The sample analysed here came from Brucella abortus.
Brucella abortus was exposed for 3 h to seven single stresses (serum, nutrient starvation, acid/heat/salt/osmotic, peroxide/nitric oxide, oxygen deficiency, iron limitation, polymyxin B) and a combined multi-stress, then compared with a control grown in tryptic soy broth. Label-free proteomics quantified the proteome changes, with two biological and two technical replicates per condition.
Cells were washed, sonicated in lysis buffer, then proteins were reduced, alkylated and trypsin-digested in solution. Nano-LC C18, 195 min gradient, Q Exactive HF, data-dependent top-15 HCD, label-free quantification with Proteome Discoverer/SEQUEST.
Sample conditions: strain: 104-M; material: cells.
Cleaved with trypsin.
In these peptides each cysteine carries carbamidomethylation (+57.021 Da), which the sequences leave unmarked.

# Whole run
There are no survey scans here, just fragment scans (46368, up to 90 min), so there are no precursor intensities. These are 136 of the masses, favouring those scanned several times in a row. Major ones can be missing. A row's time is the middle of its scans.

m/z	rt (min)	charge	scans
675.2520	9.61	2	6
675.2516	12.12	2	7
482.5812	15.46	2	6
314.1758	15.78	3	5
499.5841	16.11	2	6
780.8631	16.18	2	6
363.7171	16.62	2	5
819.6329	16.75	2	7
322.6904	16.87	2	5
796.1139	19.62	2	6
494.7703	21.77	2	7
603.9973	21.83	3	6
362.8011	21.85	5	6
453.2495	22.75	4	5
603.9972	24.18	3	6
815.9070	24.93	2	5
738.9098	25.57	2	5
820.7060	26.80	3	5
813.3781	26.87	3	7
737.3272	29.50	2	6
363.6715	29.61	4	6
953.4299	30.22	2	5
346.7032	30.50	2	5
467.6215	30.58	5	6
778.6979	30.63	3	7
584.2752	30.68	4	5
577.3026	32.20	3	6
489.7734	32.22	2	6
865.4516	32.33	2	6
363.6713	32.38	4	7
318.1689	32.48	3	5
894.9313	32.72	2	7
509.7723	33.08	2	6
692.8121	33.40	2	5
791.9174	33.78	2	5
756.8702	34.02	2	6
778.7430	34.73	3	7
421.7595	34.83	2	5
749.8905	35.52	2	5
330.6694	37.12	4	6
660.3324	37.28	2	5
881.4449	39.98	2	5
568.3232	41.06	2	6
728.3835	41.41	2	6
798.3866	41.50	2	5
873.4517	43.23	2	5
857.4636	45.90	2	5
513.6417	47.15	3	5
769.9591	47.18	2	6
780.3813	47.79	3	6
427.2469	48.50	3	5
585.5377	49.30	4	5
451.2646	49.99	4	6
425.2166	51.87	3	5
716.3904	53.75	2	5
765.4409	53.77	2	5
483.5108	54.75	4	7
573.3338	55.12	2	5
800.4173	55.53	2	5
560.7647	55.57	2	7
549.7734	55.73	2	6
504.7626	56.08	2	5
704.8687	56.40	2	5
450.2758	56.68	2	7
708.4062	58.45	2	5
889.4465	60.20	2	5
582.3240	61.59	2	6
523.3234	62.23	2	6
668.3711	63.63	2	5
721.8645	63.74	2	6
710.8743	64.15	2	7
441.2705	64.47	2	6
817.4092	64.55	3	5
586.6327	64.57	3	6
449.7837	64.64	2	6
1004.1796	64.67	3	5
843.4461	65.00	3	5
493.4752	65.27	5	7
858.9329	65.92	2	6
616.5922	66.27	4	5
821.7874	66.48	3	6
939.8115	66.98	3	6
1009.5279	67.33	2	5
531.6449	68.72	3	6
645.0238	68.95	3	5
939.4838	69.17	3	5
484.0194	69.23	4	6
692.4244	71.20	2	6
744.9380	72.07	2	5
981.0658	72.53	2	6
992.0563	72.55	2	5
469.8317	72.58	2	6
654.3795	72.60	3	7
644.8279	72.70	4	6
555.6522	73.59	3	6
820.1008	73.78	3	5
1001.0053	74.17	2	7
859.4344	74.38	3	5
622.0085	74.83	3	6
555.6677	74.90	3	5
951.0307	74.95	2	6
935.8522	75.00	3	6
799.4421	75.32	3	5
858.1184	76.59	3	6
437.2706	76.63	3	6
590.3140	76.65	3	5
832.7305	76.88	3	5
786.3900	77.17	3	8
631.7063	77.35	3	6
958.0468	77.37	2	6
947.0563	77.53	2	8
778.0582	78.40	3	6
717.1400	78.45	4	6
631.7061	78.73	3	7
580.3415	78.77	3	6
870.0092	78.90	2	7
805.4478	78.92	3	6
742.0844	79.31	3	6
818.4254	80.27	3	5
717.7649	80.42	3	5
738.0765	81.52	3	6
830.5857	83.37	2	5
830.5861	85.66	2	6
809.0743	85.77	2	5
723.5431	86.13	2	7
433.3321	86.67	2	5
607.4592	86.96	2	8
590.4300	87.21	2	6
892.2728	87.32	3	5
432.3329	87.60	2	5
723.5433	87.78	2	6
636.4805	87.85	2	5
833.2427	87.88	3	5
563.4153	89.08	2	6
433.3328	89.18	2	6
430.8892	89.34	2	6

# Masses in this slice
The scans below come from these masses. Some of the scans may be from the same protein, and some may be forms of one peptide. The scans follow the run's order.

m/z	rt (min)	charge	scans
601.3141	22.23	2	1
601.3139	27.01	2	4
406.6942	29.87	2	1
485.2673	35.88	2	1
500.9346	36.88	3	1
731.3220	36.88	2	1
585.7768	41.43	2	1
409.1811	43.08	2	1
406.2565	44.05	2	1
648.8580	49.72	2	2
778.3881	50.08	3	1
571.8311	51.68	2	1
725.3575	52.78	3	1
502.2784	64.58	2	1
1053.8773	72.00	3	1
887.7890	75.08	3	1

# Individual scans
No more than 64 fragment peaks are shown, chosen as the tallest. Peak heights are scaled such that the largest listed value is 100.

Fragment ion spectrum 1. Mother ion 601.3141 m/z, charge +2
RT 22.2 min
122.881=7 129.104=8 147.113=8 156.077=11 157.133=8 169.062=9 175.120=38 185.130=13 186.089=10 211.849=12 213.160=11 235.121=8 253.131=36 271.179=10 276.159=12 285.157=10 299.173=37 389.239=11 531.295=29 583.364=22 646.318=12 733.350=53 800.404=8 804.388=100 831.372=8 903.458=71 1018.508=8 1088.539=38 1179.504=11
Peak assignments: y1 +R (175.120), y4 +QVE (531.295), y5 +D (646.318), y6 +S (733.350), y7 +A (804.388), y8 +V (903.458), y10 +GQ (1088.539), b3 +IGQ (299.173), a3 (271.179), internal-GQ (186.089), internal-GQV (285.157)
Sequence: IGQVASDQVER
Certainty: near certain, 99%
Source protein: Hypothetical acetolactate synthase, large subunit (BruAb2_0288, Q579G2)

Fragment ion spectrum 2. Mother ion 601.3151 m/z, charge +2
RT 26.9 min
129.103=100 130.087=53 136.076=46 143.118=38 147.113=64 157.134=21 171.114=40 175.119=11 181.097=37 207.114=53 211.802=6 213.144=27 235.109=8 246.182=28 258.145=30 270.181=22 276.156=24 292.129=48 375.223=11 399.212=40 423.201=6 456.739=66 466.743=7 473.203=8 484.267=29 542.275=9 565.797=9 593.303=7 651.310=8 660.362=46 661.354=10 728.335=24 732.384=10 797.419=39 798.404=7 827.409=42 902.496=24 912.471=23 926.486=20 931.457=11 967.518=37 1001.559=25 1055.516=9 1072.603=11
Peak assignments: y1 +K (147.113), y2 +E (276.156), y3 +V (375.223), y6 +GEV (660.362), y7 +H (797.419), y7(2+) (399.212), y9 +GL (967.518), y9(2+) (484.267), y10(2+) +Y (565.797), b2 +AY (235.109), b3 +G (292.129), b5 +LH (542.275), b7 +GE (728.335), b8 +V (827.409), b9 +V (926.486), b10 +E (1055.516), y1-H2O (129.103), y1-NH3 (130.087), y2-H2O (258.145), a2 (207.114), internal-GL-CO (143.118), internal-GL (171.114), internal-HGEV (423.201), immonium Y (136.076)
Sequence: AYGLHGEVVEK
Certainty: near certain, 99%
Source protein: Hypothetical acetolactate synthase, large subunit (BruAb2_0288, Q579G2)

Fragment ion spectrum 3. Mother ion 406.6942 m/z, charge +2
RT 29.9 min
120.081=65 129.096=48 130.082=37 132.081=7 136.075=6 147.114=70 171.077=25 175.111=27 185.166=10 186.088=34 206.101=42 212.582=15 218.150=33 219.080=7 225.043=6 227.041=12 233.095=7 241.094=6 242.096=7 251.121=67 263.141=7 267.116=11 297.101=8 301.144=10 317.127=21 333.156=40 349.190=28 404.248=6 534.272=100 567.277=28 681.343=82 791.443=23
Peak assignments: y1 +K (147.114), y2 +A (218.150), y3 +M (349.190), y5 +GQ (534.272), y6 +F (681.343), a2 (251.121), internal-GQ (186.088), internal-GQM (317.127), internal-FGQ (333.156), immonium F (120.081)
Sequence: MFGQMAK
Certainty: near certain, 99%
Source protein: Hypothetical acetolactate synthase, large subunit (BruAb2_0288, Q579G2)

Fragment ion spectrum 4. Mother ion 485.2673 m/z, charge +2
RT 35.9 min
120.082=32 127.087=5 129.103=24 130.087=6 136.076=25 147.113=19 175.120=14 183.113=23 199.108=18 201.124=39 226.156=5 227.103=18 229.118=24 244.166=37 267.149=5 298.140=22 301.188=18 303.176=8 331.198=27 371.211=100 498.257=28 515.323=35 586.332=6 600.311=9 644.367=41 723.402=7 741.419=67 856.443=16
Peak assignments: y1 +K (147.113), y2 +P (244.166), y3 +S (331.198), y5 +AL (515.323), y6 +E (644.367), y7 +P (741.419), y7(2+) (371.211), y8 +D (856.443), b2 +ID (229.118), y1-H2O (129.103), y1-NH3 (130.087), y2-H2O (226.156), y7-H2O (723.402), a2 (201.124), internal-PE-CO (199.108), internal-PE (227.103), internal-PEA (298.140), internal-PEALS (498.257)
Sequence: IDPEALSPK
Certainty: near certain, 99%
Source protein: Hypothetical acetolactate synthase, large subunit (BruAb2_0288, Q579G2)

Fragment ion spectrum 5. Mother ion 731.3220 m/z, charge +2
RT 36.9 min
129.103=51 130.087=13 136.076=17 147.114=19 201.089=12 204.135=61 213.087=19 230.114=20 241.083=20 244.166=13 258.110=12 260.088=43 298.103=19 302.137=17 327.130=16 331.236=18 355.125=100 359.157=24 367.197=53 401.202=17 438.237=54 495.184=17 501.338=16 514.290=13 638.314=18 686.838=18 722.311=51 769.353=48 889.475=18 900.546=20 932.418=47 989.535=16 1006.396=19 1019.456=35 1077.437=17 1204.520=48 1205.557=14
Peak assignments: y1 +K (147.114), y2 +G (204.135), y3 +Y (367.197), y4 +A (438.237), y6 +AE (638.314), y7 +M (769.353), y8 +Y (932.418), y9 +S (1019.456), y12 +GGA (1204.520), b2 +QE (258.110), y1-H2O (129.103), y1-NH3 (130.087), b2-NH3 (241.083), b3-NH3 (298.103), b4-NH3 (355.125), b10-H2O (1006.396), b11-H2O (1077.437), a2 (230.114), precursor-H2O(2+) (722.311), internal-AE (201.089), immonium Y (136.076)
Sequence: QEGGASYMAEAYGK
Certainty: near certain, 99%
Source protein: Hypothetical acetolactate synthase, large subunit (BruAb2_0288, Q579G2)

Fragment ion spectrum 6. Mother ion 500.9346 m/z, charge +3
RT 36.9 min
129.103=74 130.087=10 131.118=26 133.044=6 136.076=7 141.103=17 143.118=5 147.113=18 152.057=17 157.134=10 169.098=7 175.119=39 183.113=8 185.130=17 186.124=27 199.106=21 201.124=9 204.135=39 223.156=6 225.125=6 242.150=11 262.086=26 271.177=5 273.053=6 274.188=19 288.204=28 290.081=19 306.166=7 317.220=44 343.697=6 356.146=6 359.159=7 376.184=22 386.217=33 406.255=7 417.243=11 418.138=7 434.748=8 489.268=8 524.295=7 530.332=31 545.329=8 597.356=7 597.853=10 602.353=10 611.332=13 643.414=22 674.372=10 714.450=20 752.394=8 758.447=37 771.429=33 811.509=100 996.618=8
Peak assignments: y1 +R (175.119), y2 +I (288.204), y3 +E (417.243), y4 +I (530.332), y5 +L (643.414), y6 +A (714.450), y7 +P (811.509), y7(2+) (406.255), y9 +GK (996.618), b2 +CE (290.081), b3 +Q (418.138), y2-NH3 (271.177), y11-H2O(2+) (597.356), y11-NH3(2+) (597.853), a1 (133.044), a2 (262.086)
Sequence: CEQSGKPALIEIR
Certainty: near certain, 99%
Source protein: Hypothetical acetolactate synthase, large subunit (BruAb2_0288, Q579G2)

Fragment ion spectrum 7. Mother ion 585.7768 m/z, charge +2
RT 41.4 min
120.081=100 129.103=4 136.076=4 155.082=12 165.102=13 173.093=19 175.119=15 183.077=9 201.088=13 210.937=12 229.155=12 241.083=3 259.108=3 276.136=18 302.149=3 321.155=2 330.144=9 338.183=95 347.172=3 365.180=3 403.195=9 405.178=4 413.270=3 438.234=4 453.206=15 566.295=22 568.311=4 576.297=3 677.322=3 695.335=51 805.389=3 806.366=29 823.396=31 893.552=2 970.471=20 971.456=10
Peak assignments: y1 +R (175.119), y2 +Y (338.183), y3 +D (453.206), y4 +I (566.295), y5 +E (695.335), y6 +Q (823.396), y7 +F (970.471), b2 +EA (201.088), y2-NH3 (321.155), y5-H2O (677.322), y6-H2O (805.389), y6-NH3 (806.366), y6-H2O(2+) (403.195), b2-H2O (183.077), b3-H2O (330.144), a2 (173.093), internal-FQ (276.136), internal-AFQ (347.172), internal-FQE (405.178), immonium F (120.081), immonium Y (136.076)
Sequence: EAFQEIDYR
Certainty: near certain, 99%
Source protein: Hypothetical acetolactate synthase, large subunit (BruAb2_0288, Q579G2)

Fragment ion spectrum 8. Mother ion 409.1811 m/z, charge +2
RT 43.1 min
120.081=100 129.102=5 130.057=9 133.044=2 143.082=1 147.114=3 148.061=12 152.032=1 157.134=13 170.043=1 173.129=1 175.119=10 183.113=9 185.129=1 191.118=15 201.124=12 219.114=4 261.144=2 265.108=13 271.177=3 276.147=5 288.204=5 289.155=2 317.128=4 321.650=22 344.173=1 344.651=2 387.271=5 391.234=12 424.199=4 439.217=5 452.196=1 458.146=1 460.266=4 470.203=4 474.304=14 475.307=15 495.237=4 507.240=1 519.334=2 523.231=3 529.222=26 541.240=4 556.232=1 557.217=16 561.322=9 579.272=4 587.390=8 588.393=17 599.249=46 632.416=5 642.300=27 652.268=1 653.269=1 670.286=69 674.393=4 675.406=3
Peak assignments: none
Sequence: none found

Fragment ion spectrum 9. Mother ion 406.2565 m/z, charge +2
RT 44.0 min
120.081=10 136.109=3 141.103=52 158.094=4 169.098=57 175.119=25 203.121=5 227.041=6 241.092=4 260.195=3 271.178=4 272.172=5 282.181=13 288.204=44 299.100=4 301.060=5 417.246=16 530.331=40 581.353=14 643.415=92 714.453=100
Against scan 6, the neutral mass is about 689.28 Da lighter. Shared peaks include scan 6's y1, y2, y3, y4, y5 and y6.
Peak assignments: y1 +R (175.119), y2 +I (288.204), y3 +E (417.246), y4 +I (530.331), y5 +L (643.415), y6 +A (714.453), b2 +PA (169.098), b3 +L (282.181), y1-NH3 (158.094), y2-NH3 (271.178), a2 (141.103)
Sequence: PALIEIR
Certainty: near certain, 99%
Source protein: Hypothetical acetolactate synthase, large subunit (BruAb2_0288, Q579G2)

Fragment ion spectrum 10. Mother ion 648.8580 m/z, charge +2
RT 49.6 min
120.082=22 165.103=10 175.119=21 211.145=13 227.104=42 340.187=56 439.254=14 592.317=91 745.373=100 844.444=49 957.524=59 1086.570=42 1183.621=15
Peak assignments: y1 +R (175.119), y6 (745.373), y7 +V (844.444), y8 +L (957.524), y9 +E (1086.570), y10 +P (1183.621), y10(2+) (592.317), b2 +IP (211.145), b3 +E (340.187), internal-PE (227.104), internal-PELV (439.254), immonium F (120.082)
Sequence: IPELVSQAFHR
Certainty: near certain, 99%
Source protein: Hypothetical acetolactate synthase, large subunit (BruAb2_0288, Q579G2)

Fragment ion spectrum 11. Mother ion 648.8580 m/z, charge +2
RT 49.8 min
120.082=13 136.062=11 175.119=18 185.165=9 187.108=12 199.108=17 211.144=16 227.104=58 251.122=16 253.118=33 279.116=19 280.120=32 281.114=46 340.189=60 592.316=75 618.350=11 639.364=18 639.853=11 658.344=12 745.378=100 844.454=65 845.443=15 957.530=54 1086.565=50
Same precursor as scan 10 and at about the same time. Shared peaks include scan 10's b2, b3, y1, y6, y7, y8, y9 and y10(2+).
Peak assignments: y1 +R (175.119), y5 (658.344), y6 +S (745.378), y7 +V (844.454), y8 +L (957.530), y9 +E (1086.565), y10(2+) +P (592.316), b2 +IP (211.144), b3 +E (340.189), b6 +LVS (639.364), precursor-H2O(2+) (639.853), internal-VS (187.108), internal-PE-CO (199.108), internal-PE (227.104), immonium F (120.082)
Sequence: IPELVSQAFHR
Certainty: near certain, 99%
Source protein: Hypothetical acetolactate synthase, large subunit (BruAb2_0288, Q579G2)

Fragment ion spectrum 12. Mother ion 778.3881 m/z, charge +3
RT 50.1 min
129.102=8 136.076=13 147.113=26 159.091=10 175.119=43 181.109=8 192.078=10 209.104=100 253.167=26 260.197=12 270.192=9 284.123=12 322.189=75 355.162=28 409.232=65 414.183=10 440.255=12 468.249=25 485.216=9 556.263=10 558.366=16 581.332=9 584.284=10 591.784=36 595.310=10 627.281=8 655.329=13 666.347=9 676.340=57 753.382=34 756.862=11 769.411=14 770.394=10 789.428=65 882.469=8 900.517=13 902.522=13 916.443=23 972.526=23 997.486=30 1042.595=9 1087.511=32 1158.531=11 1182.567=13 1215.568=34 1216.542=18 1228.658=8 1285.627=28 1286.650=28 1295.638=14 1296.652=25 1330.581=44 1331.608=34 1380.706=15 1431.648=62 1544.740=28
Peak assignments: y1 +R (175.119), y3 +PH (409.232), y4 +W (595.310), y5 +A (666.347), y6 +S (753.382), y7 +Y (916.443), y9 +GN (1087.511), y11 +GA (1215.568), y13 +TN(deam) (1431.648), y14 +I (1544.740), b2 +AH (209.104), b3 +L (322.189), b7 (676.340), b8 +I (789.428), y19-H2O(2+) (997.486), b14-NH3 (1286.650), a2 (181.109), internal-PAD (284.123), internal-PADA (355.162), internal-PADAI (468.249), internal-PADAII (581.332), immonium Y (136.076), immonium W (159.091)
Sequence: AHLPADAIITN(deam)GAGNYSAWPHR
Certainty: very likely, 95%
Source protein: Hypothetical acetolactate synthase, large subunit (BruAb2_0288, Q579G2)

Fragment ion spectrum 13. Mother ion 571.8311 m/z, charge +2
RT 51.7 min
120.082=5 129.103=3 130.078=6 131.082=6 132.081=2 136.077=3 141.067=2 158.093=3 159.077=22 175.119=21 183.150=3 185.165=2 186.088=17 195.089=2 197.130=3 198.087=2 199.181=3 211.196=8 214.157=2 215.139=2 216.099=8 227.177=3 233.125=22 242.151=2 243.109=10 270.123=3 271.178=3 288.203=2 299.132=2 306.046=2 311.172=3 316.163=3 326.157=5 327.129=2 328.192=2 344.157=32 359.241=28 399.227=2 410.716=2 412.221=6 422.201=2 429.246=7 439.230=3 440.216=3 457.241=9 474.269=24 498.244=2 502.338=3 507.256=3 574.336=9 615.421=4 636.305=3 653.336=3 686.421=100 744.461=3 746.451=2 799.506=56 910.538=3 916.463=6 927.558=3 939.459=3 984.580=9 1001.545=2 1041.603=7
Peak assignments: y1 +R (175.119), y2 +L (288.203), y3 +A (359.241), y4 +D (474.269), y6 +LV (686.421), y7 +I (799.506), y8 +Q (927.558), y9 +G (984.580), y10 +G (1041.603), b2 +TG (159.077), b3 +G (216.099), b4 +Q (344.157), b5 +I (457.241), y1-NH3 (158.093), y2-NH3 (271.178), y8-NH3 (910.538), b2-H2O (141.067), b3-H2O (198.087), b4-NH3 (327.129), b5-H2O (439.230), b5-NH3 (440.216), a2 (131.082), a4 (316.163), a5 (429.246), internal-GQ (186.088), internal-IL-CO (199.181), internal-QI-CO (214.157), internal-IL (227.177), internal-QI (242.151), internal-GGQ (243.109), internal-LVDA (399.227)
Sequence: TGGQILVDALR
Certainty: near certain, 99%
Source protein: Hypothetical acetolactate synthase, large subunit (BruAb2_0288, Q579G2)

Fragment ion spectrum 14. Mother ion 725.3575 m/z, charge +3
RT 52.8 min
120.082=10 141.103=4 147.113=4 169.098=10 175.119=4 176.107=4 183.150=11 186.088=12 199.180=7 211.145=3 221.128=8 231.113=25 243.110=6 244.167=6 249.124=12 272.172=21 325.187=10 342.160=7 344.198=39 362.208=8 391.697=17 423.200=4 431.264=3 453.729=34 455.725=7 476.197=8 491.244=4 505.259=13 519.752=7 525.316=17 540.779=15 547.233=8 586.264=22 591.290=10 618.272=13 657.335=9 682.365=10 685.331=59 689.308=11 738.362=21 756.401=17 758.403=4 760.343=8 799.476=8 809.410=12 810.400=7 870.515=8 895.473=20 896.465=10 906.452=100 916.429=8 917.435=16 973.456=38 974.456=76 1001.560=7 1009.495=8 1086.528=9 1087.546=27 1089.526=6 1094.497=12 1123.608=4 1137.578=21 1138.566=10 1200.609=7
Peak assignments: y1 +K (147.113), y5 (431.264), y6 +C (591.290), y7 +F (738.362), y8 +A (809.410), y9 +P (906.452), y9(2+) (453.729), b5 (586.264), b6 +V (685.331), b7(2+) +P (391.697), b8 +I (895.473), b9(2+) +N (505.259), b10(2+) +A (540.779), b11 +G (1137.578), a6 (657.335), internal-PA-CO (141.103), internal-PA (169.098), internal-PI-CO (183.150), internal-NA (186.088), internal-PI (211.145), internal-NAG (243.110), internal-PIN (325.187), internal-HADV (423.200), internal-PAFC (476.197), internal-PAFCA (547.233), internal-PAFCAA (618.272), immonium F (120.082)
Sequence: VYHADVPINAGMPAFCAAAAK
Certainty: near certain, 99%
Source protein: Hypothetical acetolactate synthase, large subunit (BruAb2_0288, Q579G2)
Probable second peptide in the scan: FTLLGCGSSPGVPR (2+), giving y1 (175.119), b2 (249.124), y2 (272.172), b3 (362.208), y5 (525.316), y8 (756.401), y9 (916.429), y10 (973.456)

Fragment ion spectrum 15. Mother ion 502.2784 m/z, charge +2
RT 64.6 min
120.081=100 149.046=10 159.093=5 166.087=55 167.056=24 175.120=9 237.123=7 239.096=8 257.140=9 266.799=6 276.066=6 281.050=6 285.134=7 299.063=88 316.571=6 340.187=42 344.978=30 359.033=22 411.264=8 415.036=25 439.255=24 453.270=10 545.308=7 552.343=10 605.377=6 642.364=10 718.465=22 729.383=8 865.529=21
Peak assignments: y1 +F (166.087), y2 +A (237.123), b3 +IPE (340.187), b4 +L (453.270), b5 +V (552.343), internal-PELV (439.255), immonium F (120.081)
Sequence: IPELVSQAF
Certainty: near certain, 99%
Source protein: Hypothetical acetolactate synthase, large subunit (BruAb2_0288, Q579G2)

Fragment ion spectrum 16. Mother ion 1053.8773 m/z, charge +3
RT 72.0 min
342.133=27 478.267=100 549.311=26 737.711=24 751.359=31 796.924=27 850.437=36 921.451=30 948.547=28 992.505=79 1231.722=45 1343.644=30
Peak assignments: y4 (478.267), y5 +A (549.311), y7 +SD (751.359), y8 +V (850.437), y9 +A (921.451), y10 +A (992.505), y13 +TSY (1343.644), b13 (1231.722), internal-PED (342.133)
Sequence: AVN(deam)GRPGPVVVALPEDMLTSYAAVSDAPAYK
Certainty: very likely, 90%
Source protein: Hypothetical acetolactate synthase, large subunit (BruAb2_0288, Q579G2)

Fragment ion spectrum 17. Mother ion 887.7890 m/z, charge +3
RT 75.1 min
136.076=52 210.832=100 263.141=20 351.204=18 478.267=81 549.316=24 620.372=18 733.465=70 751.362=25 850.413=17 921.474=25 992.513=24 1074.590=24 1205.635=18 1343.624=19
Compared with scan 16, the neutral mass is about 498.26 Da lighter. The peaks in common include that scan's y4, y7 and y10. Moved by the same mass: that scan's b13 to 733.465 (b8 here).
Peak assignments: y4 (478.267), y7 +SDA (751.362), y9 +AV (921.474), y10 +A (992.513), b4 (351.204), b7 +VVA (620.372), b8 +L (733.465), b11 +PED (1074.590), b12 +M (1205.635), immonium Y (136.076)
Sequence: PGPVVVALPEDMLTSYAAVSDAPAYK
Certainty: very likely, 90%
Source protein: Hypothetical acetolactate synthase, large subunit (BruAb2_0288, Q579G2)

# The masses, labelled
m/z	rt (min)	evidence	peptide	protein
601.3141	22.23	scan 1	IGQVASDQVER	Hypothetical acetolactate synthase, large subunit (Q579G2)
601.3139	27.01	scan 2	AYGLHGEVVEK	Hypothetical acetolactate synthase, large subunit (Q579G2)
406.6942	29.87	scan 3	MFGQMAK	Hypothetical acetolactate synthase, large subunit (Q579G2)
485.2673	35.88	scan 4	IDPEALSPK	Hypothetical acetolactate synthase, large subunit (Q579G2)
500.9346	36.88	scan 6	CEQSGKPALIEIR	Hypothetical acetolactate synthase, large subunit (Q579G2)
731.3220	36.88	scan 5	QEGGASYMAEAYGK	Hypothetical acetolactate synthase, large subunit (Q579G2)
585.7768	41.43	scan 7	EAFQEIDYR	Hypothetical acetolactate synthase, large subunit (Q579G2)
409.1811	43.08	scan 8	unknown	-
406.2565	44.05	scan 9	PALIEIR	Hypothetical acetolactate synthase, large subunit (Q579G2)
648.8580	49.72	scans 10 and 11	IPELVSQAFHR	Hypothetical acetolactate synthase, large subunit (Q579G2)
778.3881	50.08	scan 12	AHLPADAIITN(deam)GAGNYSAWPHR	Hypothetical acetolactate synthase, large subunit (Q579G2)
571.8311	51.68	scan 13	TGGQILVDALR	Hypothetical acetolactate synthase, large subunit (Q579G2)
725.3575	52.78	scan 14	VYHADVPINAGMPAFCAAAAK	Hypothetical acetolactate synthase, large subunit (Q579G2)
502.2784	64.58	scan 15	IPELVSQAF	Hypothetical acetolactate synthase, large subunit (Q579G2)
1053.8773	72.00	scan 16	AVN(deam)GRPGPVVVALPEDMLTSYAAVSDAPAYK	Hypothetical acetolactate synthase, large subunit (Q579G2)
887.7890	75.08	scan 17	PGPVVVALPEDMLTSYAAVSDAPAYK	Hypothetical acetolactate synthase, large subunit (Q579G2)

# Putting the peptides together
- Scans 1, 2, 3, 4, 5, 6, 7, 9, 10, 11, 12, 13, 14, 15, 16 and 17: 15 peptides of Hypothetical acetolactate synthase, large subunit (BruAb2_0288, Q579G2). These scans cover residues 9-19, 55-68, 105-124, 126-132, 143-184, 315-335, 379-400, 504-514 and 525-546 of its 561 residues.